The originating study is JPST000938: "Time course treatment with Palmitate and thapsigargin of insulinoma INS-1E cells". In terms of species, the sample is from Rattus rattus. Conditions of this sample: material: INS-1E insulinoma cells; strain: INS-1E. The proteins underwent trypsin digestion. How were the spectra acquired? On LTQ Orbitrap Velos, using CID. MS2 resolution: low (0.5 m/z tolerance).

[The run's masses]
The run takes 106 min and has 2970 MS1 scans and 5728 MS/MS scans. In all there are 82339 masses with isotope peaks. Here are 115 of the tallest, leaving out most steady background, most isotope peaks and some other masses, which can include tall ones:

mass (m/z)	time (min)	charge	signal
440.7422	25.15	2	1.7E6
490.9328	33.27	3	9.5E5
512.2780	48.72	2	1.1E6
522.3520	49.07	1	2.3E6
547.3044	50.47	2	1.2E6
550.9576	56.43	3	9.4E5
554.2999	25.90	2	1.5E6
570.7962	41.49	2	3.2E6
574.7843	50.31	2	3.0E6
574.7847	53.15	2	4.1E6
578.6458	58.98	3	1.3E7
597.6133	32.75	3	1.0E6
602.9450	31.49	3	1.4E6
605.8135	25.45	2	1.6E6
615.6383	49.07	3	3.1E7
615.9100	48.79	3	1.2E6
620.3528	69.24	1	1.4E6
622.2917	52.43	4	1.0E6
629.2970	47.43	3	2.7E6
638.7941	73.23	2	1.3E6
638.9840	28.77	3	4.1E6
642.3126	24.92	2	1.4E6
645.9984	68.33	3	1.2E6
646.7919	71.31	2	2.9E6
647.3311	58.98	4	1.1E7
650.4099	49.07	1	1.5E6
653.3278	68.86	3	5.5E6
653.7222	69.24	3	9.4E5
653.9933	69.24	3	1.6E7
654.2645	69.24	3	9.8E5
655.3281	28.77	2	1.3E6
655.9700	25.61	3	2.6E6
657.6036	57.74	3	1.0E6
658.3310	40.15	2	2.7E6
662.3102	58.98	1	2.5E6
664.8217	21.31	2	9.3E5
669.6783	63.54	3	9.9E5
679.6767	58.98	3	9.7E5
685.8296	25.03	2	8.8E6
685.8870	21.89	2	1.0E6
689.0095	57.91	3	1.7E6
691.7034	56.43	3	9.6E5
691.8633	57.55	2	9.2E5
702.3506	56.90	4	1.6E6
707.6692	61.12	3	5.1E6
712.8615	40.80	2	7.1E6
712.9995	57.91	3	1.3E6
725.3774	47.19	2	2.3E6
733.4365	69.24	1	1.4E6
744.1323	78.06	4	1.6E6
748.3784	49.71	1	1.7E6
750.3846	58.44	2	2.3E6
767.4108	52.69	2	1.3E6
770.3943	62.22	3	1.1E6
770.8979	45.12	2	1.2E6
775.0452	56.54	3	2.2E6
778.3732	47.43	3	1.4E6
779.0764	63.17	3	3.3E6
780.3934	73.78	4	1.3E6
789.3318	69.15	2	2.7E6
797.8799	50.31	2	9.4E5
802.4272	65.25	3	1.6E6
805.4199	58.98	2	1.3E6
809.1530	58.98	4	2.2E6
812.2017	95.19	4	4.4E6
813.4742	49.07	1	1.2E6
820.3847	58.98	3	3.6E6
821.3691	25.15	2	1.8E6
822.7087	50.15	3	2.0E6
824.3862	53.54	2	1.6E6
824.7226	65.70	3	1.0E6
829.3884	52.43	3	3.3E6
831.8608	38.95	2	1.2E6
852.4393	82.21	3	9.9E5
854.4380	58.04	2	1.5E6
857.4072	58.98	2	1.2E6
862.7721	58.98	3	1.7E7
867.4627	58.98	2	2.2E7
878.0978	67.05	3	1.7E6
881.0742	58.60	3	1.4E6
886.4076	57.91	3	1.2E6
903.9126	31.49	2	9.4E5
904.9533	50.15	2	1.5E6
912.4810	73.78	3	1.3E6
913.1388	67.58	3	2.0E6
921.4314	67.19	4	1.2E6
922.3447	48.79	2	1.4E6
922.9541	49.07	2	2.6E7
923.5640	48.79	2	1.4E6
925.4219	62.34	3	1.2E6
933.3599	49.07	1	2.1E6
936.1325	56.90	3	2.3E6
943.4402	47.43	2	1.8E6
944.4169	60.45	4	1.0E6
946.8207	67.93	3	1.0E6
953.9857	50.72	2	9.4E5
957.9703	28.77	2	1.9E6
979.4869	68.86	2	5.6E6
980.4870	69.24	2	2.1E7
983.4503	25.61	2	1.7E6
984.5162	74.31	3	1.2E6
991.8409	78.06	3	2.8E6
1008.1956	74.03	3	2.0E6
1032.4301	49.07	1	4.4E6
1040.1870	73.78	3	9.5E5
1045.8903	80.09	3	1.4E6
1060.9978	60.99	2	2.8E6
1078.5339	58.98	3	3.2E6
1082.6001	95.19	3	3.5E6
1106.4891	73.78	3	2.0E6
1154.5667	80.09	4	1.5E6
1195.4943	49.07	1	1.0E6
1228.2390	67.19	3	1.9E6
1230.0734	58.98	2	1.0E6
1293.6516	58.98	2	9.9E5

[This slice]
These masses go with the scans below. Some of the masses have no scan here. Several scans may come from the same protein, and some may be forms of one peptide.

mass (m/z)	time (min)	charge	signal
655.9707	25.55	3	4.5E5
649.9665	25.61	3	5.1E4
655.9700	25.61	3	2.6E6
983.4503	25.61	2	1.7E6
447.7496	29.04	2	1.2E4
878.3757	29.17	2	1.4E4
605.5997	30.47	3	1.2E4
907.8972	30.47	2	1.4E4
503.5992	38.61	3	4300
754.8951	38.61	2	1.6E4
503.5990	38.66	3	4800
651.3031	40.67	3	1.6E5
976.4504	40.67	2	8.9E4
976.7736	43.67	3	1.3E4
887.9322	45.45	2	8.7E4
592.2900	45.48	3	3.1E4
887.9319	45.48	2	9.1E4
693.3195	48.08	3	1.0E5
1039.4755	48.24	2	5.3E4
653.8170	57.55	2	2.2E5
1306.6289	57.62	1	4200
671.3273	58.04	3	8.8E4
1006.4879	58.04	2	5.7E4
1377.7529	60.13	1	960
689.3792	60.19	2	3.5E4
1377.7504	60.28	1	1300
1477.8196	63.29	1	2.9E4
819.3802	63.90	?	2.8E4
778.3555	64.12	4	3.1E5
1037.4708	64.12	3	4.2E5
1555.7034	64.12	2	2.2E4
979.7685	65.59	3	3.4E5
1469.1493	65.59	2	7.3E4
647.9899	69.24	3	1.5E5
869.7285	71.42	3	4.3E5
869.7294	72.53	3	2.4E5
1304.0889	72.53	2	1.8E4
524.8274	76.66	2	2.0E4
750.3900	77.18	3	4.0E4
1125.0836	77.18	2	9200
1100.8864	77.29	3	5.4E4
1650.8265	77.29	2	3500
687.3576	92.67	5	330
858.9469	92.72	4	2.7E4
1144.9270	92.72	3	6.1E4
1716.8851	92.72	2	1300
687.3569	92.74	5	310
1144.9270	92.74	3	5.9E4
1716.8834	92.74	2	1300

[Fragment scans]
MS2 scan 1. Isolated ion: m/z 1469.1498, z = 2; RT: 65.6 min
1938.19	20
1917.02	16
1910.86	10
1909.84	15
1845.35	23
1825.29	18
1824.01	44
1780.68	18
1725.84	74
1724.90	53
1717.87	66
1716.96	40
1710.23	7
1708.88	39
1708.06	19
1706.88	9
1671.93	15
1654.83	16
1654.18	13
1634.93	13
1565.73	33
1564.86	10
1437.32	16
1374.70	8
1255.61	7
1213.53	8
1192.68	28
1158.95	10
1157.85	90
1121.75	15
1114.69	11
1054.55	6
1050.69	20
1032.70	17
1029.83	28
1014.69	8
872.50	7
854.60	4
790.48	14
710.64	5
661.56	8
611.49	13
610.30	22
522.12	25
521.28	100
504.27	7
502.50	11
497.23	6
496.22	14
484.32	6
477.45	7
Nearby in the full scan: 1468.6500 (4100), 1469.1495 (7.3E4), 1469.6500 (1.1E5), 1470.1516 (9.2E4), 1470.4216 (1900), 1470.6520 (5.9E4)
Likeliest peptide: [+304.2054]-TDGM[+15.9949]EM[+15.9949]LVC[+57.0215]YEDEGVYVNTYGR
Reliability: 90%
From: non-specific serine/threonine protein kinase (Tnik, A0A0G2K490, Rattus norvegicus)
Ions assigned:
| m/z | ion |
|---|---|
| 496.22 | y4+ |
| 610.30 | y5+ +N |
| 872.50 | y7+ +YV |
| 1157.85 | y10+ +EGV |
| 1564.86 | y13+ +YED |
| 1724.90 | y14+ +C[+57.0215] |
| 1824.01 | y15+ +V |
| 521.28 | b2+ +[+304.2054]-TD |
| 1114.69 | b7+ |
| 1213.53 | b8+ +V |
| 1780.68 | b12+ |
| 1909.84 | b13+ +E |
| 1255.61 | y11-NH3+ |
| 1706.88 | y14-H2O+ |
| 504.27 | b2-NH3+ |
| 497.23 | y4+ isotope |
| 522.12 | b2+ isotope |
| 1158.95 | y10+ isotope |
| 1910.86 | b13+ isotope |

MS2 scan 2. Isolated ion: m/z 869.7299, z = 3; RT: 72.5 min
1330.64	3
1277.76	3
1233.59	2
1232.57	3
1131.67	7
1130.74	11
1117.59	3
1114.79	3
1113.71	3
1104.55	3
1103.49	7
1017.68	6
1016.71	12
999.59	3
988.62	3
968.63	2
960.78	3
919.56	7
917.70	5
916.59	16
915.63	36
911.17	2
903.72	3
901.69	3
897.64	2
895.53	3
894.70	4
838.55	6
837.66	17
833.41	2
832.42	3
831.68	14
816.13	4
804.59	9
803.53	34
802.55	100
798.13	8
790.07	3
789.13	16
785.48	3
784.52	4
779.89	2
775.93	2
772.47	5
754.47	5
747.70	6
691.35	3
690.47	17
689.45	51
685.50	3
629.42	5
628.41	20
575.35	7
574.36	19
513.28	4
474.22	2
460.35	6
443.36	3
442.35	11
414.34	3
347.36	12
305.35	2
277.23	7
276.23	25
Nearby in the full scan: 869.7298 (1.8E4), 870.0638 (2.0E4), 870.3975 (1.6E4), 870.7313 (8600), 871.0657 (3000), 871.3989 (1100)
Likeliest peptide: [+304.2054]-HADGSFS[+79.9663]DEM[+15.9949]NTILDNLATR
Reliability: 85%
Competing matches: [+304.2054]-HADGS[+79.9663]FSDEM[+15.9949]NTILDNLATR - 10%
Same sequence; the site is what is uncertain.
From: Pro-glucagon (Gcg, P06883, Rattus norvegicus)
Ions assigned (top candidate):
| m/z | ion |
|---|---|
| 276.23 | y2+ +TR |
| 347.36 | y3+ +A |
| 460.35 | y4+ +L |
| 574.36 | y5+ +N |
| 689.45 | y6+ +D |
| 802.55 | y7+ +L |
| 915.63 | y8+ +I |
| 1016.71 | y9+ +T |
| 1130.74 | y10+ +N |
| 1277.76 | y11+ +M[+15.9949] |
| 442.35 | b1+ +[+304.2054]-H |
| 628.41 | b3+ +AD |
| 685.50 | b4+ +G |
| 772.47 | b5+ +S |
| 919.56 | b6+ +F |
| 1330.64 | b9+ +S[+79.9663]DE |
| 784.52 | y7-H2O+ |
| 897.64 | y8-H2O+ |
| 1113.71 | y10-NH3+ |
| 754.47 | b5-H2O+ |
| 988.62 | b7-H3PO4+ |
| 1232.57 | b9-H3PO4+ |
| 747.70 | b11-H3PO4++ |
| 798.13 | b12-H3PO4++ |
| 911.17 | b14-H3PO4++ |
| 968.63 | b15-H3PO4++ |
| 1117.59 | b18-H3PO4++ |
| 414.34 | a1+ |
| 575.35 | y5+ isotope |
| 629.42 | b3+ isotope |
| 803.53 | y7+ isotope |
| 916.59 | y8+ isotope |
| 1114.79 | y10-NH3+ isotope |
| 1131.67 | y10+ isotope |
| 1233.59 | b9-H3PO4+ isotope |

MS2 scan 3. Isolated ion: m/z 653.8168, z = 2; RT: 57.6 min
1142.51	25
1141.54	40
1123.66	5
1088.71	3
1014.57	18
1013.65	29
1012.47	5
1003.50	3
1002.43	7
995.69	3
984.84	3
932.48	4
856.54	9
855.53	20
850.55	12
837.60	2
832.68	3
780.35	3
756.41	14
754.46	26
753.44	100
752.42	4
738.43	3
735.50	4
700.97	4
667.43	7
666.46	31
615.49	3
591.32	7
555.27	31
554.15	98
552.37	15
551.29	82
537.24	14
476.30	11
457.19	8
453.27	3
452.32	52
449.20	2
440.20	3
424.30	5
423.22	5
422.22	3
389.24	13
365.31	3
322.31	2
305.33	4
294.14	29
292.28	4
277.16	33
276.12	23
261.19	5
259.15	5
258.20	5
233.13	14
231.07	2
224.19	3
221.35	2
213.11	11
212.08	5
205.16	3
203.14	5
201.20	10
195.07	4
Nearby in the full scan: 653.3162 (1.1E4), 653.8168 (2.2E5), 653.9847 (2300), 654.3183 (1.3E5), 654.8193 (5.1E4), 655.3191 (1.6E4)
Likeliest peptide: [+304.2054]-FVDSPYQM[+15.9949]
Reliability: 99%
From: Protein FAM234B (Fam234b, D3ZWJ9, Rattus norvegicus)
Ions assigned:
| m/z | ion |
|---|---|
| 294.14 | y2+ +QM[+15.9949] |
| 457.19 | y3+ +Y |
| 554.15 | y4+ +P |
| 756.41 | y6+ +DS |
| 855.53 | y7+ +V |
| 452.32 | b1+ +[+304.2054]-F |
| 551.29 | b2+ +V |
| 666.46 | b3+ +D |
| 753.44 | b4+ +S |
| 850.55 | b5+ +P |
| 1013.65 | b6+ +Y |
| 1141.54 | b7+ +Q |
| 276.12 | y2-H2O+ |
| 277.16 | y2-NH3+ |
| 440.20 | y3-NH3+ |
| 537.24 | y4-NH3+ |
| 738.43 | y6-H2O+ |
| 735.50 | b4-H2O+ |
| 995.69 | b6-H2O+ |
| 1123.66 | b7-H2O+ |
| 424.30 | a1+ |
| 453.27 | b1+ isotope |
| 552.37 | b2+ isotope |
| 555.27 | y4+ isotope |
| 667.43 | b3+ isotope |
| 754.46 | b4+ isotope |
| 856.54 | y7+ isotope |
| 1014.57 | b6+ isotope |
| 1142.51 | b7+ isotope |

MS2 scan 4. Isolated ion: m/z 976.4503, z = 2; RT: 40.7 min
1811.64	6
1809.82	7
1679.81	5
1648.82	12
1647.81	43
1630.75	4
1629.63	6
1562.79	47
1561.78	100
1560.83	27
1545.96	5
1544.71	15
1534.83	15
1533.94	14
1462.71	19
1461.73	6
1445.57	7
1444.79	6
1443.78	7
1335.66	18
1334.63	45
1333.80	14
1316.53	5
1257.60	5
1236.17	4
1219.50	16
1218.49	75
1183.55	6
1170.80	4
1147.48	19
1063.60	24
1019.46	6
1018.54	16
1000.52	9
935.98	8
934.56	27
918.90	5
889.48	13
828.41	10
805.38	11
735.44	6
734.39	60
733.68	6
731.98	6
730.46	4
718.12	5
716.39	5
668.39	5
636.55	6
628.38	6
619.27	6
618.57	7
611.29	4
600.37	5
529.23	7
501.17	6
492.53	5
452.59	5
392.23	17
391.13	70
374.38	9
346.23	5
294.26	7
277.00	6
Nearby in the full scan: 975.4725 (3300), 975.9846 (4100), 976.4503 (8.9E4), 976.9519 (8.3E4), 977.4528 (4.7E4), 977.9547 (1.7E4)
Likeliest peptide: [+304.2054]-SVQDAEERDQVPC[+57.0215]D
Reliability: 99%
From: Protein SHQ1 homolog (Shq1, A6IBH9, Rattus norvegicus)
Ions assigned:
| m/z | ion |
|---|---|
| 294.26 | y2+ +C[+57.0215]D |
| 391.13 | y3+ +P |
| 889.48 | y7+ |
| 1018.54 | y8+ +E |
| 1147.48 | y9+ +E |
| 1218.49 | y10+ +A |
| 1461.73 | y12+ +QD |
| 1560.83 | y13+ +V |
| 392.23 | b1+ +[+304.2054]-S |
| 619.27 | b3+ +VQ |
| 734.39 | b4+ +D |
| 805.38 | b5+ +A |
| 934.56 | b6+ +E |
| 1063.60 | b7+ +E |
| 1334.63 | b9+ +RD |
| 1462.71 | b10+ +Q |
| 1561.78 | b11+ +V |
| 277.00 | y2-NH3+ |
| 600.37 | y5-H2O+ |
| 1316.53 | y11-NH3+ |
| 716.39 | b4-H2O+ |
| 1544.71 | b11-NH3+ |
| 735.44 | b4+ isotope |
| 1019.46 | y8+ isotope |
| 1219.50 | y10+ isotope |
| 1335.66 | b9+ isotope |
| 1562.79 | b11+ isotope |

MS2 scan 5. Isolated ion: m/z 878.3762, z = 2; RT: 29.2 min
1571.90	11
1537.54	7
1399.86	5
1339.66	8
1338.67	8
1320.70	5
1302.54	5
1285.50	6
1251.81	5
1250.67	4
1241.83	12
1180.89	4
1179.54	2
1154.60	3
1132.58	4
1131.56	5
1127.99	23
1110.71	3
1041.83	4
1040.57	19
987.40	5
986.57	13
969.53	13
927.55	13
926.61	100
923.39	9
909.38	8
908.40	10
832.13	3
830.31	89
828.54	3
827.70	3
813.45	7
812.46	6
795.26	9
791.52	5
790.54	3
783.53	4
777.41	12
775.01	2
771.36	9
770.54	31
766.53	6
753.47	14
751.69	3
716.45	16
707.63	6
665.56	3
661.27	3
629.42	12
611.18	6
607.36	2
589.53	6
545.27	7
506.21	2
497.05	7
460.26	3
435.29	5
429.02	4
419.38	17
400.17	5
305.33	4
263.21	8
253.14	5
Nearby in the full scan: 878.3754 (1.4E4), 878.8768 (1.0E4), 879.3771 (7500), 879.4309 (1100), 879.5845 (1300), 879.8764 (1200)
Likeliest peptide: [+304.2054]-NSTYGVNSNDM[+15.9949]M[+15.9949]S
Reliability: 99%
From: Exportin 7 (Xpo7, F1LQM9, Rattus norvegicus)
Ions assigned:
| m/z | ion |
|---|---|
| 253.14 | y2+ +M[+15.9949]S |
| 400.17 | y3+ +M[+15.9949] |
| 629.42 | y5+ +ND |
| 716.45 | y6+ +S |
| 830.31 | y7+ +N |
| 986.57 | y9+ +GV |
| 1250.67 | y11+ +TY |
| 419.38 | b1+ +[+304.2054]-N |
| 607.36 | b3+ +ST |
| 770.54 | b4+ +Y |
| 827.70 | b5+ +G |
| 926.61 | b6+ +V |
| 1040.57 | b7+ +N |
| 1127.99 | b8+ +S |
| 1241.83 | b9+ +N |
| 812.46 | y7-H2O+ |
| 813.45 | y7-NH3+ |
| 969.53 | y9-NH3+ |
| 1131.56 | y10-H2O+ |
| 1320.70 | y12-NH3+ |
| 589.53 | b3-H2O+ |
| 753.47 | b4-NH3+ |
| 1110.71 | b8-NH3+ |
| 1338.67 | b10-H2O+ |
| 1339.66 | b10-NH3+ |
| 771.36 | b4+ isotope |
| 927.55 | b6+ isotope |
| 987.40 | y9+ isotope |

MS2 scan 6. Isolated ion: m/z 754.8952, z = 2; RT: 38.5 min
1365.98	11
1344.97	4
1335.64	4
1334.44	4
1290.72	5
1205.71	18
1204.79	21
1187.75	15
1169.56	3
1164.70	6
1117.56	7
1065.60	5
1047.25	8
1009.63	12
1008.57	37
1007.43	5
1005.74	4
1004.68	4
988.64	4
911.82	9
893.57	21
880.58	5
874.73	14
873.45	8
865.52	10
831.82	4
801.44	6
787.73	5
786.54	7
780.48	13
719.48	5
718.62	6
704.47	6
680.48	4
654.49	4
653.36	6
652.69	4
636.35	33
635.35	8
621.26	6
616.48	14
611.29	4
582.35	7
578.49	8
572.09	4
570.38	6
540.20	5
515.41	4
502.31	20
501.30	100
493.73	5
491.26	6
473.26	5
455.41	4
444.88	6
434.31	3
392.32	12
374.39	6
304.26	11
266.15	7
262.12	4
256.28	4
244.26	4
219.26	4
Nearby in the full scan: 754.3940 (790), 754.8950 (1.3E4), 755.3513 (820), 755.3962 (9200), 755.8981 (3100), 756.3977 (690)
Likeliest peptide: [+304.2054]-SEDSGLDGVVAR
Reliability: 99%
From: Ubiquitin carboxyl-terminal hydrolase 19 (Usp19, Q6J1Y9, Rattus norvegicus)
Ions assigned:
| m/z | ion |
|---|---|
| 501.30 | y5+ |
| 616.48 | y6+ +D |
| 786.54 | y8+ +GL |
| 873.45 | y9+ +S |
| 988.64 | y10+ +D |
| 1117.56 | y11+ +E |
| 392.32 | b1+ +[+304.2054]-S |
| 636.35 | b3+ +ED |
| 780.48 | b5+ +SG |
| 893.57 | b6+ +L |
| 1008.57 | b7+ +D |
| 1065.60 | b8+ +G |
| 1164.70 | b9+ +V |
| 865.52 | a6+ |
| 502.31 | y5+ isotope |
| 1009.63 | b7+ isotope |

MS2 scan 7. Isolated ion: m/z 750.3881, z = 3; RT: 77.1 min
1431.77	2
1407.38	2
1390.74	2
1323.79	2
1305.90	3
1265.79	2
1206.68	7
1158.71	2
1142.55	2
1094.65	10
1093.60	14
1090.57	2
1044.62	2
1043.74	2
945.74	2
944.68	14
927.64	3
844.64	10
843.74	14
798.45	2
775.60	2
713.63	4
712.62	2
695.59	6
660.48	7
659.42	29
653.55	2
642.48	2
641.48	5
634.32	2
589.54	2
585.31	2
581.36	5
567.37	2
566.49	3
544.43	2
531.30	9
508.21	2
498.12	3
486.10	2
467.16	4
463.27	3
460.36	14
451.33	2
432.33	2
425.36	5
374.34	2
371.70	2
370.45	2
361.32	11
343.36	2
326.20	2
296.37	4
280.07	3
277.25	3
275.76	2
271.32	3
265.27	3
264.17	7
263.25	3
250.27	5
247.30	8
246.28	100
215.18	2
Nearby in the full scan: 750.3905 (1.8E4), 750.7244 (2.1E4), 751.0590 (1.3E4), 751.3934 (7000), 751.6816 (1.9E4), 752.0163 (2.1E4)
Likeliest peptide: [+304.2054]-NEEDATELVTLAQAVN[+0.9840]AR
Reliability: 95%
From: Ubiquitin-like modifier-activating enzyme 1 (Uba1, Q5U300, Rattus norvegicus)
Ions assigned:
| m/z | ion |
|---|---|
| 246.28 | y2+ +AR |
| 361.32 | y3+ +N[+0.9840] |
| 460.36 | y4+ +V |
| 531.30 | y5+ +A |
| 659.42 | y6+ +Q |
| 843.74 | y8+ +LA |
| 944.68 | y9+ +T |
| 1043.74 | y10+ +V |
| 1093.60 | b7+ |
| 1206.68 | b8+ +L |
| 1305.90 | b9+ +V |
| 343.36 | y3-H2O+ |
| 641.48 | y6-H2O+ |
| 927.64 | y9-NH3+ |
| 642.48 | y6-H2O+ isotope |
| 945.74 | y9+ isotope |
| 1094.65 | b7+ isotope |

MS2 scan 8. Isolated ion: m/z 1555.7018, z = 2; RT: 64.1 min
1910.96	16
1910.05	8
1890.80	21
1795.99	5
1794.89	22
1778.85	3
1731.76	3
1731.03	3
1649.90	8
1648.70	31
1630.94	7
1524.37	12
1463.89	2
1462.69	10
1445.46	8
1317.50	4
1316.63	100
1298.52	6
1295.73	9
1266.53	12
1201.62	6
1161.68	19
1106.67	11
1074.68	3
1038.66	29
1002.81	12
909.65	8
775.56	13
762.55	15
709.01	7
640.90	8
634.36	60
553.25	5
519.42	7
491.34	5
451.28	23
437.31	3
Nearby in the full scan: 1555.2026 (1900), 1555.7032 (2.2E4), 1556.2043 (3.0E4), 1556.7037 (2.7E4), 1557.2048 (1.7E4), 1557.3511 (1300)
Likeliest peptide: [+304.2054]-TIDQFEYDGC[+57.0215]DNC[+57.0215]DAYLQM[+15.9949]K[+304.2054]
Reliability: 99%
From: SPT4 homolog, DSIF elongation factor subunit (Supt4h1, B5DEM7, Rattus norvegicus)
Ions assigned:
| m/z | ion |
|---|---|
| 451.28 | y1+ +K[+304.2054] |
| 1002.81 | y5+ |
| 1462.69 | y9+ |
| 1794.89 | y12+ +GC[+57.0215]D |
| 1910.05 | y13+ +D |
| 519.42 | b2+ +[+304.2054]-TI |
| 634.36 | b3+ +D |
| 762.55 | b4+ +Q |
| 909.65 | b5+ +F |
| 1038.66 | b6+ +E |
| 1201.62 | b7+ +Y |
| 1316.63 | b8+ +D |
| 1648.70 | b11+ +GC[+57.0215]D |
| 1298.52 | b8-H2O+ |
| 1630.94 | b11-H2O+ |
| 491.34 | a2+ |
| 1317.50 | b8+ isotope |
| 1463.89 | y9+ isotope |
| 1649.90 | b11+ isotope |
| 1795.99 | y12+ isotope |

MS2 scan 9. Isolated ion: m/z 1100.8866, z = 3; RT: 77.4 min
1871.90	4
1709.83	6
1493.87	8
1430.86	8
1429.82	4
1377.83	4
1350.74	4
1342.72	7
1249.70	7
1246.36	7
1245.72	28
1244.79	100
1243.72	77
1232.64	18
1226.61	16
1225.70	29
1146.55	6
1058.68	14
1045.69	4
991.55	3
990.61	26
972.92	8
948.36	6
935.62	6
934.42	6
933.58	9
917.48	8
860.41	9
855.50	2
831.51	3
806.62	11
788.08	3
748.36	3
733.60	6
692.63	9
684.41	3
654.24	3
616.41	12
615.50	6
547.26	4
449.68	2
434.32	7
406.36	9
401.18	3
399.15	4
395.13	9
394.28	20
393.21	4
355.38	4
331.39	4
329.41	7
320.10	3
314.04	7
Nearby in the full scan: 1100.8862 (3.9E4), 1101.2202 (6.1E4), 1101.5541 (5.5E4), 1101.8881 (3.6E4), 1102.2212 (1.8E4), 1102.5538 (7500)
Likeliest peptide: [+304.2054]-EEEPAEFQIDDTYSVPGVGTVVSGTTLR
Reliability: 90%
From: GTP-binding protein 1 (Gtpbp1, D2XV59, Rattus norvegicus)
Ions assigned:
| m/z | ion |
|---|---|
| 547.26 | y5+ |
| 733.60 | y7+ +VS |
| 933.58 | y9+ +TV |
| 990.61 | y10+ +G |
| 1146.55 | y12+ +GV |
| 1243.72 | y13+ +P |
| 1342.72 | y14+ +V |
| 1429.82 | y15+ +S |
| 434.32 | b1+ +[+304.2054]-E |
| 860.41 | b5+ |
| 1871.90 | b13+ |
| 616.41 | y6-H2O+ |
| 1225.70 | y13-H2O+ |
| 788.08 | y16-H2O++ |
| 406.36 | a1+ |
| 934.42 | y9+ isotope |
| 991.55 | y10+ isotope |
| 1226.61 | y13-H2O+ isotope |

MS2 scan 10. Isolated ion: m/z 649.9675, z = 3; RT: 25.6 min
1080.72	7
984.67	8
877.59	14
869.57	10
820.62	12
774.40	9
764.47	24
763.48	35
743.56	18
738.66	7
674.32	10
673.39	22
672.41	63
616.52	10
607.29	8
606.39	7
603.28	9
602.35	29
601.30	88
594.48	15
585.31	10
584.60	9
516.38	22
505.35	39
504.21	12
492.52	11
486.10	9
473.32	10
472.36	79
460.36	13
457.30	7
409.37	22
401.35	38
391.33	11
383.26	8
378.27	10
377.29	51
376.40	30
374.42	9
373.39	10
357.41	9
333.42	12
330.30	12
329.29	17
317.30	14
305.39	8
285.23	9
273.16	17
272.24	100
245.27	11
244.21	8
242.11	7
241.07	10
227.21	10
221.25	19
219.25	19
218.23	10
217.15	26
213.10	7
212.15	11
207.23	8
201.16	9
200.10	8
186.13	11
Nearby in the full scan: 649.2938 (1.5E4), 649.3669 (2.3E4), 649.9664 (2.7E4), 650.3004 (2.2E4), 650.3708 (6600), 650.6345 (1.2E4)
Likeliest peptide: [+304.2054]-AEEEGGSDGS[-18.0106]AAEAEPR
Reliability: 45%
Competing matches: [+304.2054]-AEEEGGSD[-18.0106]GSAAEAEPR - 30%; [+304.2054]-AEEEGGS[-18.0106]DGSAAEAEPR - 15%
Same sequence; the site is what is uncertain.
From: Eukaryotic translation initiation factor 3 subunit B (Eif3b, Q4G061, Rattus norvegicus)
Ions assigned (top candidate):
| m/z | ion |
|---|---|
| 272.24 | y2+ +PR |
| 401.35 | y3+ +E |
| 201.16 | y3++ |
| 472.36 | y4+ +A |
| 601.30 | y5+ +E |
| 672.41 | y6+ +A |
| 743.56 | y7+ +A |
| 869.57 | y9+ +GS[-18.0106] |
| 984.67 | y10+ +D |
| 376.40 | b1+ +[+304.2054]-A |
| 505.35 | b2+ +E |
| 763.48 | b4+ +EE |
| 820.62 | b5+ +G |
| 877.59 | b6+ +G |
| 774.40 | b14++ |
| 383.26 | y3-H2O+ |
| 594.48 | b10-H2O++ |
| 606.39 | a3+ |
| 473.32 | y4+ isotope |
| 602.35 | y5+ isotope |
| 673.39 | y6+ isotope |

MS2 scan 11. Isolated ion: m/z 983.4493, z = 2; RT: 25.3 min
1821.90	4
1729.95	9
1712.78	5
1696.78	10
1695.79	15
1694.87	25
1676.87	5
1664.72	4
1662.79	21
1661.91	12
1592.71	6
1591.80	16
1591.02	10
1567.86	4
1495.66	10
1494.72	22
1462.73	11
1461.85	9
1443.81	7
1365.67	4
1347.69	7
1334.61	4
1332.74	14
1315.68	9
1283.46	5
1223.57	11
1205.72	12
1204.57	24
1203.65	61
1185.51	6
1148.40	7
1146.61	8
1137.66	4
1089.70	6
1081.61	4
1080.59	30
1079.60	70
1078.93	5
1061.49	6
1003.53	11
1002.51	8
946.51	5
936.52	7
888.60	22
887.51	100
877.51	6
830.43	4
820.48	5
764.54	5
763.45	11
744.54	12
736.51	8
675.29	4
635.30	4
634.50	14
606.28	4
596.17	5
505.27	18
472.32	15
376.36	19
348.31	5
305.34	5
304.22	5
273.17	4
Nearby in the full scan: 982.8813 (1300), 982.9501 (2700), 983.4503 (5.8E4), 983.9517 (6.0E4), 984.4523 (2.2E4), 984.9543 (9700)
Likeliest peptide: [+304.2054]-AEEEGGSDGSAAEAEPR
Reliability: 99%
From: Eukaryotic translation initiation factor 3 subunit B (Eif3b, Q4G061, Rattus norvegicus)
Ions assigned:
| m/z | ion |
|---|---|
| 472.32 | y4+ |
| 830.43 | y8+ |
| 887.51 | y9+ +G |
| 1002.51 | y10+ +D |
| 1089.70 | y11+ +S |
| 1146.61 | y12+ +G |
| 1203.65 | y13+ +G |
| 1332.74 | y14+ +E |
| 1461.85 | y15+ +E |
| 376.36 | b1+ +[+304.2054]-A |
| 505.27 | b2+ +E |
| 634.50 | b3+ +E |
| 763.45 | b4+ +E |
| 820.48 | b5+ +G |
| 877.51 | b6+ +G |
| 1079.60 | b8+ +SD |
| 1223.57 | b10+ +GS |
| 1365.67 | b12+ +AA |
| 1494.72 | b13+ +E |
| 1694.87 | b15+ +AE |
| 1185.51 | y13-H2O+ |
| 1315.68 | y14-NH3+ |
| 1443.81 | y15-H2O+ |
| 946.51 | b7-H2O+ |
| 1061.49 | b8-H2O+ |
| 1347.69 | b12-H2O+ |
| 1676.87 | b15-H2O+ |
| 348.31 | a1+ |
| 936.52 | a7+ |
| 635.30 | b3+ isotope |
| 764.54 | b4+ isotope |
| 888.60 | y9+ isotope |
| 1080.59 | b8+ isotope |
| 1204.57 | y13+ isotope |
| 1495.66 | b13+ isotope |
| 1695.79 | b15+ isotope |

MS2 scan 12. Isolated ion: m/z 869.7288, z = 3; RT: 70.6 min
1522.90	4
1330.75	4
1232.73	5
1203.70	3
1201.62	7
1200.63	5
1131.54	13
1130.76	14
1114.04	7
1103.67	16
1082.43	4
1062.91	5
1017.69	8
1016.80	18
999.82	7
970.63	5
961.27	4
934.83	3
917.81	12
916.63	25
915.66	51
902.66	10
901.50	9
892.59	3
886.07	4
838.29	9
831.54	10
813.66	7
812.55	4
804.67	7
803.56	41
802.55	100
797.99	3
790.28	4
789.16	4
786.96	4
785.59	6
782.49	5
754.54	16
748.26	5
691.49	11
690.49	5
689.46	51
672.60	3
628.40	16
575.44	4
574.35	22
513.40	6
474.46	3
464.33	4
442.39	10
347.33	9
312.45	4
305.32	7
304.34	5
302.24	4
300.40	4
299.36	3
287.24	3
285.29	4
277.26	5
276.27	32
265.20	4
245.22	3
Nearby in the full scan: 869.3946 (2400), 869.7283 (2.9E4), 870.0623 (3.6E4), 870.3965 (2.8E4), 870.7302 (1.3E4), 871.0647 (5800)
The same precursor as scan 2, but 2 min earlier. A modification may sit on another residue here, which would move the fragments between the two sites. Recurring here: that scan's y2+, y3+, y5+, y6+, y7+, y8+, y9+ and y10+.
Likeliest peptide: [+304.2054]-HADGS[+79.9663]FSDEM[+15.9949]NTILDNLATR
Reliability: 55%
Competing matches: [+304.2054]-HADGSFS[+79.9663]DEM[+15.9949]NTILDNLATR - 25%
Same sequence; the site is what is uncertain.
From: Pro-glucagon (Gcg, P06883, Rattus norvegicus)
Ions assigned (top candidate):
| m/z | ion |
|---|---|
| 276.27 | y2+ +TR |
| 347.33 | y3+ +A |
| 574.35 | y5+ +NL |
| 689.46 | y6+ +D |
| 802.55 | y7+ +L |
| 915.66 | y8+ +I |
| 1016.80 | y9+ +T |
| 1130.76 | y10+ +N |
| 442.39 | b1+ +[+304.2054]-H |
| 513.40 | b2+ +A |
| 628.40 | b3+ +D |
| 1201.62 | b8+ |
| 1330.75 | b9+ +E |
| 785.59 | y7-NH3+ |
| 754.54 | b5-H3PO4+ |
| 901.50 | b6-H3PO4+ |
| 1103.67 | b8-H3PO4+ |
| 1232.73 | b9-H3PO4+ |
| 797.99 | b12-H3PO4++ |
| 838.29 | b12-H2O++ or b12-NH3++ |
| 575.44 | y5+ isotope |
| 803.56 | y7+ isotope |
| 916.63 | y8+ isotope |

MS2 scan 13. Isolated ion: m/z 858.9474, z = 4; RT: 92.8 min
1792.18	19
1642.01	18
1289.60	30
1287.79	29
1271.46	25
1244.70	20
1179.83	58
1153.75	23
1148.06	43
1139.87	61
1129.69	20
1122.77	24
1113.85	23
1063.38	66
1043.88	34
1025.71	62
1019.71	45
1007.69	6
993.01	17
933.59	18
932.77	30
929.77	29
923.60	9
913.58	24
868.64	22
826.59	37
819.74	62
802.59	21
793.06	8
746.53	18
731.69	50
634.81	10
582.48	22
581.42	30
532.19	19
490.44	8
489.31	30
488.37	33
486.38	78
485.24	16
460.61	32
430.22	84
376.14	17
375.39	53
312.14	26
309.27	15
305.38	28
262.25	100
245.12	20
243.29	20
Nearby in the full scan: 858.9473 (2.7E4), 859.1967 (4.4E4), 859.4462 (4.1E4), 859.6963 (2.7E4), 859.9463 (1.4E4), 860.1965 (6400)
Likeliest peptide: [+304.2054]-SLQADISQAAQM[+15.9949]INSDPNDALQALEILSR
Reliability: 90%
From: Solute carrier family 25 member 3 (Tmpo, A0A8I6AFR4, Rattus norvegicus)
Ions assigned:
| m/z | ion |
|---|---|
| 262.25 | y2+ +SR |
| 375.39 | y3+ +L |
| 488.37 | y4+ +I |
| 309.27 | y5++ +E |
| 929.77 | y8+ +QAL |
| 1113.85 | y10+ +AL |
| 1642.01 | y15+ |
| 819.74 | b5+ |
| 932.77 | b6+ +I |
| 1019.71 | b7+ +S |
| 1289.60 | b10+ +QAA |
| 1792.18 | b14+ |
| 1025.71 | y9-NH3+ |
| 802.59 | b5-NH3+ |
| 1129.69 | b8-H2O+ |
| 245.12 | y4++ or y2-NH3+ |
| 933.59 | b6+ isotope |

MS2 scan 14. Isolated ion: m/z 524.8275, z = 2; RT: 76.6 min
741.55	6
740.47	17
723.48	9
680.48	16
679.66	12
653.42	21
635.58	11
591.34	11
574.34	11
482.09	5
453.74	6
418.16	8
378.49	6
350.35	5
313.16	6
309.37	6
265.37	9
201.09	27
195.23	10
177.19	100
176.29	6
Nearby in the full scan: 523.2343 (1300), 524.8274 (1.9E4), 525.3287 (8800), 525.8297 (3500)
Likeliest peptide: unidentified

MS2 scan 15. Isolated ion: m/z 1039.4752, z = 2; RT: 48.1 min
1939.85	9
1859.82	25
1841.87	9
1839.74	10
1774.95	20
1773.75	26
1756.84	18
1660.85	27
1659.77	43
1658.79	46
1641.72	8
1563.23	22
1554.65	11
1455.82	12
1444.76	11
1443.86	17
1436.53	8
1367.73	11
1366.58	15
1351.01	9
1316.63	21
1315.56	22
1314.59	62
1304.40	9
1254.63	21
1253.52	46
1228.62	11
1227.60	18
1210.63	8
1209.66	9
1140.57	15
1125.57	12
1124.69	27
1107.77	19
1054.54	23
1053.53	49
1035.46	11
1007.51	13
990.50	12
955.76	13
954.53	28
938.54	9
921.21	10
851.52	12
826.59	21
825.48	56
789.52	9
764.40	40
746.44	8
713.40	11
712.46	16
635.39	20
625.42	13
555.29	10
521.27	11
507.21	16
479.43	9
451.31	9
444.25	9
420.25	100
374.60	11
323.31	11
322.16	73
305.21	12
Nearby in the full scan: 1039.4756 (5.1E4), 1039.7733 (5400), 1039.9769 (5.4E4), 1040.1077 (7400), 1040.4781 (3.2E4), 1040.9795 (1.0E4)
Likeliest peptide: [+304.2054]-DSQESSDAELSSSEFR
Reliability: 99%
From: Chromosome alignment-maintaining phosphoprotein 1 (Champ1, A6IWF8, Rattus norvegicus)
Ions assigned:
| m/z | ion |
|---|---|
| 322.16 | y2+ +FR |
| 451.31 | y3+ +E |
| 625.42 | y5+ +SS |
| 712.46 | y6+ +S |
| 825.48 | y7+ +L |
| 954.53 | y8+ +E |
| 1140.57 | y10+ +DA |
| 1227.60 | y11+ +S |
| 1314.59 | y12+ +S |
| 1658.79 | y15+ +SQE |
| 420.25 | b1+ +[+304.2054]-D |
| 507.21 | b2+ +S |
| 635.39 | b3+ +Q |
| 764.40 | b4+ +E |
| 851.52 | b5+ +S |
| 938.54 | b6+ +S |
| 1053.53 | b7+ +D |
| 1124.69 | b8+ +A |
| 1253.52 | b9+ +E |
| 1366.58 | b10+ +L |
| 1756.84 | b14+ |
| 305.21 | y2-NH3+ |
| 521.27 | y4-NH3+ |
| 1007.51 | y9-H2O+ |
| 1209.66 | y11-H2O+ |
| 1641.72 | y15-NH3+ |
| 746.44 | b4-H2O+ |
| 1035.46 | b7-H2O+ |
| 479.43 | a2+ |
| 826.59 | y7+ isotope |
| 1054.54 | b7+ isotope |
| 1125.57 | b8+ isotope |
| 1210.63 | y11-H2O+ isotope |
| 1228.62 | y11+ isotope |
| 1254.63 | b9+ isotope |
| 1315.56 | y12+ isotope |
| 1367.73 | b10+ isotope |
| 1659.77 | y15+ isotope |

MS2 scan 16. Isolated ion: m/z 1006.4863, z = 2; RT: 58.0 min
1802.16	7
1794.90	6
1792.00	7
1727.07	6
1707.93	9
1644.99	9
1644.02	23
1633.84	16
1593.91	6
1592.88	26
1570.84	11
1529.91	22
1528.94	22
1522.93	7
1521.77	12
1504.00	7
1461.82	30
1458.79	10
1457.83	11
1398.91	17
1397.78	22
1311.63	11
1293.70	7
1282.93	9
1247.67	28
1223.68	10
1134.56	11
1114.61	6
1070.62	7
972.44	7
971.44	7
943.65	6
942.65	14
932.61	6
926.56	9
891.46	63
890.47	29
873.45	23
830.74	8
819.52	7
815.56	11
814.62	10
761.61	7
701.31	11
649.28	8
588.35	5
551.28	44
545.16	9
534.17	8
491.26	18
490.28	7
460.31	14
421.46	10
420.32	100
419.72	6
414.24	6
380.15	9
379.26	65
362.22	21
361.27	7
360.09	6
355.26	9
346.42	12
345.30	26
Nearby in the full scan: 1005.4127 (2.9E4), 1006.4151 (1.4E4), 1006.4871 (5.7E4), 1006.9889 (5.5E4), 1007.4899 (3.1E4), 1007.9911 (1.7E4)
Likeliest peptide: [+304.2054]-DAPILQM[+15.9949]EQN[+0.9840]GDFGR
Reliability: 99%
From: La ribonucleoprotein 4 (Larp4, A0A8I6ABX4, Rattus norvegicus)
Ions assigned:
| m/z | ion |
|---|---|
| 379.26 | y3+ +FGR |
| 551.28 | y5+ +GD |
| 1070.62 | y9+ |
| 1311.63 | y11+ +LQ |
| 1521.77 | y13+ +PI |
| 761.61 | y13++ |
| 1592.88 | y14+ +A |
| 420.32 | b1+ +[+304.2054]-D |
| 491.26 | b2+ +A |
| 588.35 | b3+ +P |
| 814.62 | b5+ +IL |
| 942.65 | b6+ +Q |
| 1461.82 | b10+ |
| 1633.84 | b12+ +GD |
| 361.27 | y3-H2O+ |
| 362.22 | y3-NH3+ |
| 649.28 | y6-NH3+ |
| 1293.70 | y11-H2O+ |
| 380.15 | y3+ isotope |
| 421.46 | b1+ isotope |
| 943.65 | b6+ isotope |
| 1522.93 | y13+ isotope |
| 1593.91 | y14+ isotope |

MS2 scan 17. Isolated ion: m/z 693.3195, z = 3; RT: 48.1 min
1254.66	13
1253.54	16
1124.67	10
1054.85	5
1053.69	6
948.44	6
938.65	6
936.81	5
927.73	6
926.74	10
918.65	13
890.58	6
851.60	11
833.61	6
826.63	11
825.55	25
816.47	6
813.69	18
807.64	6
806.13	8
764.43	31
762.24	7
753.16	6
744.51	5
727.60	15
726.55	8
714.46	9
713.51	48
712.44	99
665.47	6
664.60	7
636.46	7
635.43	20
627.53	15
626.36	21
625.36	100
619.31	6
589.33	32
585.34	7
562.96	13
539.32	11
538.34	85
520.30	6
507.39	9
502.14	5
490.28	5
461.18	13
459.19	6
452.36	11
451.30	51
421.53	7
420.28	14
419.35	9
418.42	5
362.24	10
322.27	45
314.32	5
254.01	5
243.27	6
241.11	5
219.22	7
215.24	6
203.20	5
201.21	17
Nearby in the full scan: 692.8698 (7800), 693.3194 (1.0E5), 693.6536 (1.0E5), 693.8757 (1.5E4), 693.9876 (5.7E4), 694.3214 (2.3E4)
The same neutral mass as scan 15, at another charge and at about the same time. Shared peaks include that scan's b6+, b8+, b9+, y2+, y3+, y5+, y6+ and y7+.
Likeliest peptide: [+304.2054]-DSQESSDAELSSSEFR
Reliability: 99%
From: Chromosome alignment-maintaining phosphoprotein 1 (Champ1, A6IWF8, Rattus norvegicus)
Ions assigned:
| m/z | ion |
|---|---|
| 322.27 | y2+ +FR |
| 451.30 | y3+ +E |
| 538.34 | y4+ +S |
| 625.36 | y5+ +S |
| 712.44 | y6+ +S |
| 825.55 | y7+ +L |
| 420.28 | b1+ +[+304.2054]-D |
| 507.39 | b2+ +S |
| 635.43 | b3+ +Q |
| 764.43 | b4+ +E |
| 851.60 | b5+ +S |
| 938.65 | b6+ +S |
| 1124.67 | b8+ +DA |
| 562.96 | b8++ |
| 1253.54 | b9+ +E |
| 727.60 | b11++ +LS |
| 520.30 | y4-H2O+ |
| 452.36 | y3+ isotope |
| 539.32 | y4+ isotope |
| 626.36 | y5+ isotope |
| 636.46 | b3+ isotope |
| 713.51 | y6+ isotope |
| 826.63 | y7+ isotope |
| 1254.66 | b9+ isotope |

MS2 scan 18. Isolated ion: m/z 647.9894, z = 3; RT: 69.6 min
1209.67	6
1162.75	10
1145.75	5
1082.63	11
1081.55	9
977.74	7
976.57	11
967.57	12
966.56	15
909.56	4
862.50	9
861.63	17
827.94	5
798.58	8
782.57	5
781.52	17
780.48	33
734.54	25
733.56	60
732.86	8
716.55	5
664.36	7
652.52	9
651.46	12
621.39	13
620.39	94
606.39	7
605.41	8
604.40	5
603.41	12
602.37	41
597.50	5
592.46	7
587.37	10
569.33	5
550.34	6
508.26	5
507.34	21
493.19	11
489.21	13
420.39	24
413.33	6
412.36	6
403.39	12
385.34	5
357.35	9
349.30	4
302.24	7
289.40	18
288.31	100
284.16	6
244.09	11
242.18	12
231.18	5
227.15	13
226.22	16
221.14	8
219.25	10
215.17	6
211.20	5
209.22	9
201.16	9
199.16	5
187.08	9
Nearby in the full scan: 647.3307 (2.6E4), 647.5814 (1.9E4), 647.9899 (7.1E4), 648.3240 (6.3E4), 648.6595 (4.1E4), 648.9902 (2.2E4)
Likeliest peptide: [+304.2054]-DSLLQDGE[-18.0106]FTM[+15.9949]DLR
Reliability: 35%
Competing matches: [+304.2054]-DSLLQD[-18.0106]GEFTM[+15.9949]DLR - 25%; [+304.2054]-DSLLQDGEFT[-18.0106]M[+15.9949]DLR - 20%
Same sequence; the site is what is uncertain.
From: Profilin-1 (Pfn1, P62963, Rattus norvegicus)
Ions assigned (top candidate):
| m/z | ion |
|---|---|
| 288.31 | y2+ +LR |
| 403.39 | y3+ +D |
| 550.34 | y4+ +M[+15.9949] |
| 651.46 | y5+ +T |
| 798.58 | y6+ +F |
| 909.56 | y7+ +E[-18.0106] |
| 966.56 | y8+ +G |
| 1081.55 | y9+ +D |
| 1209.67 | y10+ +Q |
| 605.41 | y10++ |
| 420.39 | b1+ +[+304.2054]-D |
| 507.34 | b2+ +S |
| 620.39 | b3+ +L |
| 733.56 | b4+ +L |
| 861.63 | b5+ +Q |
| 976.57 | b6+ +D |
| 827.94 | b12++ |
| 385.34 | y3-H2O+ |
| 780.48 | y6-H2O+ |
| 602.37 | b3-H2O+ |
| 592.46 | a3+ |
| 508.26 | b2+ isotope |
| 603.41 | b3-H2O+ isotope |
| 621.39 | b3+ isotope |
| 734.54 | b4+ isotope |
| 781.52 | y6-H2O+ isotope |
| 862.50 | b5+ isotope |
| 977.74 | b6+ isotope |

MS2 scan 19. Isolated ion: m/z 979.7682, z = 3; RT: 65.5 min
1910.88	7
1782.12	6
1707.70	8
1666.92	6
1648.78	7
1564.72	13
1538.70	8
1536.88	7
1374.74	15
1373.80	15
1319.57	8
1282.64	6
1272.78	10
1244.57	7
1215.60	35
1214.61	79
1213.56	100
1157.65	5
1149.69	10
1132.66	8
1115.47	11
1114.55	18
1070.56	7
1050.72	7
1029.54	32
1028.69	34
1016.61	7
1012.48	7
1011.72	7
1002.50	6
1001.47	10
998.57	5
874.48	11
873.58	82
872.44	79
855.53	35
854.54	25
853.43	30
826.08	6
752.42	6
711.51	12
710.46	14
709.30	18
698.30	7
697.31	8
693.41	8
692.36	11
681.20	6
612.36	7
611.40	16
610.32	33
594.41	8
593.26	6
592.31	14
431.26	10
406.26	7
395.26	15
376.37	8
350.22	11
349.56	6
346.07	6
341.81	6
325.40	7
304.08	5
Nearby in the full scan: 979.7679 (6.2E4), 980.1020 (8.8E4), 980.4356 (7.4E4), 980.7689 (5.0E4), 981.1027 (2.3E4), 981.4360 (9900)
The same neutral mass as scan 1, at another charge and at about the same time. Recurring here: scan 1's b7+, b8+, y5+, y7+, y10+ and y13+.
Likeliest peptide: [+304.2054]-TDGM[+15.9949]EM[+15.9949]LVC[+57.0215]YEDEGVYVNTYGR
Reliability: 99%
From: non-specific serine/threonine protein kinase (Tnik, A0A0G2K490, Rattus norvegicus)
Ions assigned:
| m/z | ion |
|---|---|
| 395.26 | y3+ +YGR |
| 610.32 | y5+ +NT |
| 709.30 | y6+ +V |
| 872.44 | y7+ +Y |
| 1028.69 | y9+ +GV |
| 1157.65 | y10+ +E |
| 1564.72 | y13+ +YED |
| 406.26 | b1+ +[+304.2054]-T |
| 1001.47 | b6+ |
| 1114.55 | b7+ +L |
| 1213.56 | b8+ +V |
| 1536.88 | b10+ +C[+57.0215]Y |
| 592.31 | y5-H2O+ |
| 855.53 | y7-NH3+ |
| 1707.70 | y14-NH3+ |
| 697.31 | a4+ |
| 692.36 | y6-NH3+ or y12-H2O++ |
| 611.40 | y5+ isotope |
| 1002.50 | b6+ isotope |
| 1115.47 | b7+ isotope |
| 1214.61 | b8+ isotope |

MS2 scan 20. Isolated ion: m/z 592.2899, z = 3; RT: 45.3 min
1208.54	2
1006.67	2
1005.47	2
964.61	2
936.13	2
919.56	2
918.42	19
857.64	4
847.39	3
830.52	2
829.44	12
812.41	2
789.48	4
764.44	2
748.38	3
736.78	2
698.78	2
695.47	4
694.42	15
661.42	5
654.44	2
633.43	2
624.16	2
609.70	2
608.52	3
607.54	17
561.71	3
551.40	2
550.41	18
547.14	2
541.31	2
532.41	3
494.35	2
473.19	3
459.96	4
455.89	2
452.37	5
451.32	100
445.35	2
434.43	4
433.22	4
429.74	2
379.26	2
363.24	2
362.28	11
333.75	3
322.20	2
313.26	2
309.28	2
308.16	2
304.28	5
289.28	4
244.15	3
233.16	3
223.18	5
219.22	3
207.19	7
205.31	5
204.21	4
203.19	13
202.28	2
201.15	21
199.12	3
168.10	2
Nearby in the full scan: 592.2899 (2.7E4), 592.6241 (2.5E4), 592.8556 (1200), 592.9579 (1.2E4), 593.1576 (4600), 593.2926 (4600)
Likeliest peptide: [+42.0106]-GDM[+15.9949]ANNSVAYSGVK[+304.2054]
Reliability: 99%
From: Plasma membrane calcium-transporting ATPase 1 (Atp2b1, P11505, Rattus norvegicus)
Ions assigned:
| m/z | ion |
|---|---|
| 451.32 | y1+ +K[+304.2054] |
| 550.41 | y2+ +V |
| 607.54 | y3+ +G |
| 304.28 | y3++ |
| 694.42 | y4+ +S |
| 857.64 | y5+ +Y |
| 362.28 | b3+ +[+42.0106]-GDM[+15.9949] |
| 433.22 | b4+ +A |
| 661.42 | b6+ +NN |
| 748.38 | b7+ +S |
| 847.39 | b8+ +V |
| 918.42 | b9+ +A |
| 459.96 | b9++ |
| 541.31 | b10++ +Y |
| 434.43 | y1-NH3+ |
| 1208.54 | b12-NH3+ |
| 829.44 | b8-H2O+ or y13-H2O++ |
| 363.24 | b3+ isotope |
| 452.37 | y1+ isotope |
| 551.40 | y2+ isotope |
| 608.52 | y3+ isotope |
| 695.47 | y4+ isotope |
| 919.56 | b9+ isotope |

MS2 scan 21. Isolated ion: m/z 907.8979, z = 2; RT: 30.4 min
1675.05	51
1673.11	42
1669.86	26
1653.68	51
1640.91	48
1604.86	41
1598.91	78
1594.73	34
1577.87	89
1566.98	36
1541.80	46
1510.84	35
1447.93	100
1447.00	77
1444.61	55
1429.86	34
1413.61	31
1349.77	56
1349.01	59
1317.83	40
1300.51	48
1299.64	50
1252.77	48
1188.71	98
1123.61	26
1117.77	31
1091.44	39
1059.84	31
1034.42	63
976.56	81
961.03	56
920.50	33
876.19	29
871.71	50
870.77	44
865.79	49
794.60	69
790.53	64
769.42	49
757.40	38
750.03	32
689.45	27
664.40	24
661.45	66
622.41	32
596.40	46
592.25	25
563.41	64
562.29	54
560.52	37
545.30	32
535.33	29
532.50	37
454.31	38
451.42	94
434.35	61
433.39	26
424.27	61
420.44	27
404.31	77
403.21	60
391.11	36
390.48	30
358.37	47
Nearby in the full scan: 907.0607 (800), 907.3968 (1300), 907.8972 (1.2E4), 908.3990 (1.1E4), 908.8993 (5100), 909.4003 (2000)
Likeliest peptide: [+304.2054]-EEEM[+15.9949]GEEEEVER
Reliability: 99%
From: Chromodomain-helicase-DNA-binding protein 4 (Chd4, E9PU01, Rattus norvegicus)
Ions assigned:
| m/z | ion |
|---|---|
| 403.21 | y3+ +VER |
| 532.50 | y4+ +E |
| 661.45 | y5+ +E |
| 790.53 | y6+ +E |
| 976.56 | y8+ +GE |
| 1123.61 | y9+ +M[+15.9949] |
| 562.29 | y9++ |
| 1252.77 | y10+ +E |
| 434.35 | b1+ +[+304.2054]-E |
| 563.41 | b2+ +E |
| 1640.91 | b11+ |
| 535.33 | a2+ |
| 664.40 | a3+ |

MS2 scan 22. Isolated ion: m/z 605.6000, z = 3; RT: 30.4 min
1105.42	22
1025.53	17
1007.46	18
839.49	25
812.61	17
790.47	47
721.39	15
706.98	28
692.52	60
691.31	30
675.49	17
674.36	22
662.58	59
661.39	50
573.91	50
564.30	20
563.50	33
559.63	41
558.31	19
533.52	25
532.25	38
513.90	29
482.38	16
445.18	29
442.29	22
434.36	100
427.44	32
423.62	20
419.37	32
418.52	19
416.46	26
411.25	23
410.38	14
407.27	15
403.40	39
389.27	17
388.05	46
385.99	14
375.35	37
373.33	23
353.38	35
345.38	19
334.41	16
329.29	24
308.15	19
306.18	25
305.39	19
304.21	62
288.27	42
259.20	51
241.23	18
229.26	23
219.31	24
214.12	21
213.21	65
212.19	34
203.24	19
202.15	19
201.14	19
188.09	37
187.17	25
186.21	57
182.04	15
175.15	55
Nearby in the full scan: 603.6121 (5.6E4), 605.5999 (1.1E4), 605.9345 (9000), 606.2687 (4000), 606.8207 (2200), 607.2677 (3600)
The same neutral mass as scan 21, at another charge and at about the same time. Recurring here: that scan's b1+, b2+, y3+, y4+, y5+ and y6+.
Likeliest peptide: [+304.2054]-EEEM[+15.9949]GEEEEVER
Reliability: 99%
From: Chromodomain-helicase-DNA-binding protein 4 (Chd4, E9PU01, Rattus norvegicus)
Ions assigned:
| m/z | ion |
|---|---|
| 175.15 | y1+ +R |
| 304.21 | y2+ +E |
| 403.40 | y3+ +V |
| 532.25 | y4+ +E |
| 661.39 | y5+ +E |
| 790.47 | y6+ +E |
| 691.31 | y11++ |
| 434.36 | b1+ +[+304.2054]-E |
| 563.50 | b2+ +E |
| 692.52 | b3+ +E |
| 839.49 | b4+ +M[+15.9949] |
| 1025.53 | b6+ +GE |
| 706.98 | b9++ +EEE |
| 674.36 | b3-H2O+ |

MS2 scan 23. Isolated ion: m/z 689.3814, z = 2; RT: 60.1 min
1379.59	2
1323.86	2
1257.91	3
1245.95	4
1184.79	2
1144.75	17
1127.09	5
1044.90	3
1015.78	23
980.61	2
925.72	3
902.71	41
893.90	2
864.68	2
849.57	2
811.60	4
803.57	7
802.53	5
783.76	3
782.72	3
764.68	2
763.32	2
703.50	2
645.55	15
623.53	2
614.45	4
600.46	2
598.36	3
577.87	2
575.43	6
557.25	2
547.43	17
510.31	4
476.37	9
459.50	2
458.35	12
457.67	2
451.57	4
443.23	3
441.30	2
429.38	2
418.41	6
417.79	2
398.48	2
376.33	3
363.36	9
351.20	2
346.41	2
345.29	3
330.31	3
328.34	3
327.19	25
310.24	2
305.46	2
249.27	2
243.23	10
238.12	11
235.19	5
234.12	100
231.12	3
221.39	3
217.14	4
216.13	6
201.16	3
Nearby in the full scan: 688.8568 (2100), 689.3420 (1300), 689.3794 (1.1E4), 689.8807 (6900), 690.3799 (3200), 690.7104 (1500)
Likeliest peptide: [+304.2054]-LEQQVLETN
Reliability: 99%
From: Glutaredoxin-like protein (C18h5orf63, A0ABK0L350, Rattus norvegicus)
Ions assigned:
| m/z | ion |
|---|---|
| 234.12 | y2+ +TN |
| 363.36 | y3+ +E |
| 476.37 | y4+ +L |
| 575.43 | y5+ +V |
| 703.50 | y6+ +Q |
| 418.41 | b1+ +[+304.2054]-L |
| 547.43 | b2+ +E |
| 803.57 | b4+ +QQ |
| 902.71 | b5+ +V |
| 1015.78 | b6+ +L |
| 1144.75 | b7+ +E |
| 1245.95 | b8+ +T |
| 216.13 | y2-H2O+ |
| 345.29 | y3-H2O+ |
| 458.35 | y4-H2O+ |
| 459.50 | y4-H2O+ isotope |

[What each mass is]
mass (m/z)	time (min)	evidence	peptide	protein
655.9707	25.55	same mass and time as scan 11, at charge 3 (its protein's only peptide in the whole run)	[+304.2054]-AEEEGGSDGSAAEAEPR	Eif3b (rests on one peptide)
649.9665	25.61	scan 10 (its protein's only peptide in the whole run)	[+304.2054]-AEEEGGSDGS[-18.0106]AAEAEPR (site uncertain)	Eif3b (rests on one peptide)
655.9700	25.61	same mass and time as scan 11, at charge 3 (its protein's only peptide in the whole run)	[+304.2054]-AEEEGGSDGSAAEAEPR	Eif3b (rests on one peptide)
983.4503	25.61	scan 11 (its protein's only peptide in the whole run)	[+304.2054]-AEEEGGSDGSAAEAEPR	Eif3b (rests on one peptide)
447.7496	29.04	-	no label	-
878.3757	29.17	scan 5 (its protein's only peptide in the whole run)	[+304.2054]-NSTYGVNSNDM[+15.9949]M[+15.9949]S	Xpo7 (rests on one peptide)
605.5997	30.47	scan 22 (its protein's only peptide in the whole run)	[+304.2054]-EEEM[+15.9949]GEEEEVER	Chd4 (rests on one peptide)
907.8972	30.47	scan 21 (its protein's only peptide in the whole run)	[+304.2054]-EEEM[+15.9949]GEEEEVER	Chd4 (rests on one peptide)
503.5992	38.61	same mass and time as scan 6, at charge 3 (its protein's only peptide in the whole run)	[+304.2054]-SEDSGLDGVVAR	Usp19 (rests on one peptide)
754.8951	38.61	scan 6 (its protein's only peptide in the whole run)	[+304.2054]-SEDSGLDGVVAR	Usp19 (rests on one peptide)
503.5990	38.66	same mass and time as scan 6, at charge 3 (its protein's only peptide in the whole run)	[+304.2054]-SEDSGLDGVVAR	Usp19 (rests on one peptide)
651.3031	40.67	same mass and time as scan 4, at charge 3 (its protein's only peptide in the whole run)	[+304.2054]-SVQDAEERDQVPC[+57.0215]D	Shq1 (rests on one peptide)
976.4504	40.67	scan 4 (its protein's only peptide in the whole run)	[+304.2054]-SVQDAEERDQVPC[+57.0215]D	Shq1 (rests on one peptide)
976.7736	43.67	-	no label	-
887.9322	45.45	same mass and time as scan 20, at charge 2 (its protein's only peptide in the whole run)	[+42.0106]-GDM[+15.9949]ANNSVAYSGVK[+304.2054]	Atp2b1 (rests on one peptide)
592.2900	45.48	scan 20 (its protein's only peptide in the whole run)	[+42.0106]-GDM[+15.9949]ANNSVAYSGVK[+304.2054]	Atp2b1 (rests on one peptide)
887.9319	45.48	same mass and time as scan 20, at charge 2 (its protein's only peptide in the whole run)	[+42.0106]-GDM[+15.9949]ANNSVAYSGVK[+304.2054]	Atp2b1 (rests on one peptide)
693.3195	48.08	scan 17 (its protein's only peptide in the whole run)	[+304.2054]-DSQESSDAELSSSEFR	Champ1 (rests on one peptide)
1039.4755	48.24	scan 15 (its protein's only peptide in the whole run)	[+304.2054]-DSQESSDAELSSSEFR	Champ1 (rests on one peptide)
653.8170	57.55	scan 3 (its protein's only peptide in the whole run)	[+304.2054]-FVDSPYQM[+15.9949]	Fam234b (rests on one peptide)
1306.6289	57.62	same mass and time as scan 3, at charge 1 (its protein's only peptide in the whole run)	[+304.2054]-FVDSPYQM[+15.9949]	Fam234b (rests on one peptide)
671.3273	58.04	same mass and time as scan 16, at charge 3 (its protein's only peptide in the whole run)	[+304.2054]-DAPILQM[+15.9949]EQN[+0.9840]GDFGR	Larp4 (rests on one peptide)
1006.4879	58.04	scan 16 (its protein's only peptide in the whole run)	[+304.2054]-DAPILQM[+15.9949]EQN[+0.9840]GDFGR	Larp4 (rests on one peptide)
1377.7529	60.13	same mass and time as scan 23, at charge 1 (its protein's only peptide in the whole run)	[+304.2054]-LEQQVLETN	C18h5orf63 (rests on one peptide)
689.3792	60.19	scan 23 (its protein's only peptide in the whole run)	[+304.2054]-LEQQVLETN	C18h5orf63 (rests on one peptide)
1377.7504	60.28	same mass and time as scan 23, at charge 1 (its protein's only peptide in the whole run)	[+304.2054]-LEQQVLETN	C18h5orf63 (rests on one peptide)
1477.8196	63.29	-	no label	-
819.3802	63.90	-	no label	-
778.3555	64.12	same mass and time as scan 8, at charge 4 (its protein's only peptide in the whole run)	[+304.2054]-TIDQFEYDGC[+57.0215]DNC[+57.0215]DAYLQM[+15.9949]K[+304.2054]	Supt4h1 (rests on one peptide)
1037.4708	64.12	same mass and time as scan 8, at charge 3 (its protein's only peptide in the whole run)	[+304.2054]-TIDQFEYDGC[+57.0215]DNC[+57.0215]DAYLQM[+15.9949]K[+304.2054]	Supt4h1 (rests on one peptide)
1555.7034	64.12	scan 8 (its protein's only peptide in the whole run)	[+304.2054]-TIDQFEYDGC[+57.0215]DNC[+57.0215]DAYLQM[+15.9949]K[+304.2054]	Supt4h1 (rests on one peptide)
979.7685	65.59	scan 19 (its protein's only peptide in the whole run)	[+304.2054]-TDGM[+15.9949]EM[+15.9949]LVC[+57.0215]YEDEGVYVNTYGR	Tnik (rests on one peptide)
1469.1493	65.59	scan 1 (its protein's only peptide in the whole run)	[+304.2054]-TDGM[+15.9949]EM[+15.9949]LVC[+57.0215]YEDEGVYVNTYGR	Tnik (rests on one peptide)
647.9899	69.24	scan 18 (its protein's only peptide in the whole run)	[+304.2054]-DSLLQDGE[-18.0106]FTM[+15.9949]DLR (site uncertain)	Pfn1 (rests on one peptide)
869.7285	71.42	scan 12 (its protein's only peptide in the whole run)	[+304.2054]-HADGS[+79.9663]FSDEM[+15.9949]NTILDNLATR (site uncertain)	Gcg (rests on one peptide)
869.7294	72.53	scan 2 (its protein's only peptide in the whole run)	[+304.2054]-HADGSFS[+79.9663]DEM[+15.9949]NTILDNLATR (site uncertain)	Gcg (rests on one peptide)
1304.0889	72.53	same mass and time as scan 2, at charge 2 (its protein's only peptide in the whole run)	[+304.2054]-HADGSFS[+79.9663]DEM[+15.9949]NTILDNLATR (site uncertain)	Gcg (rests on one peptide)
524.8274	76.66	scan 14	no label	-
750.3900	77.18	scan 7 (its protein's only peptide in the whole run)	[+304.2054]-NEEDATELVTLAQAVN[+0.9840]AR	Uba1 (rests on one peptide)
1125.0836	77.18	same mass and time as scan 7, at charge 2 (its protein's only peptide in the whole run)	[+304.2054]-NEEDATELVTLAQAVN[+0.9840]AR	Uba1 (rests on one peptide)
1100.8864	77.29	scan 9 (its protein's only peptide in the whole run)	[+304.2054]-EEEPAEFQIDDTYSVPGVGTVVSGTTLR	Gtpbp1 (rests on one peptide)
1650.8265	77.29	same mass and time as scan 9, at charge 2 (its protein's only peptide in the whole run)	[+304.2054]-EEEPAEFQIDDTYSVPGVGTVVSGTTLR	Gtpbp1 (rests on one peptide)
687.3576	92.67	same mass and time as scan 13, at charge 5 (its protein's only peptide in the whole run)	[+304.2054]-SLQADISQAAQM[+15.9949]INSDPNDALQALEILSR	Tmpo (rests on one peptide)
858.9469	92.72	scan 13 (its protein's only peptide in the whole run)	[+304.2054]-SLQADISQAAQM[+15.9949]INSDPNDALQALEILSR	Tmpo (rests on one peptide)
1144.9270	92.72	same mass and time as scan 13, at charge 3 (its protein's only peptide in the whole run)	[+304.2054]-SLQADISQAAQM[+15.9949]INSDPNDALQALEILSR	Tmpo (rests on one peptide)
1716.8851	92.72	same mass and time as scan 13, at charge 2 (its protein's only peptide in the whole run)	[+304.2054]-SLQADISQAAQM[+15.9949]INSDPNDALQALEILSR	Tmpo (rests on one peptide)
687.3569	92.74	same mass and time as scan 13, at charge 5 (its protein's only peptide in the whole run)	[+304.2054]-SLQADISQAAQM[+15.9949]INSDPNDALQALEILSR	Tmpo (rests on one peptide)
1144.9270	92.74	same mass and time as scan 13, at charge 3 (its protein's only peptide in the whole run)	[+304.2054]-SLQADISQAAQM[+15.9949]INSDPNDALQALEILSR	Tmpo (rests on one peptide)
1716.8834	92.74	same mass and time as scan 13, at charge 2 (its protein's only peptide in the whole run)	[+304.2054]-SLQADISQAAQM[+15.9949]INSDPNDALQALEILSR	Tmpo (rests on one peptide)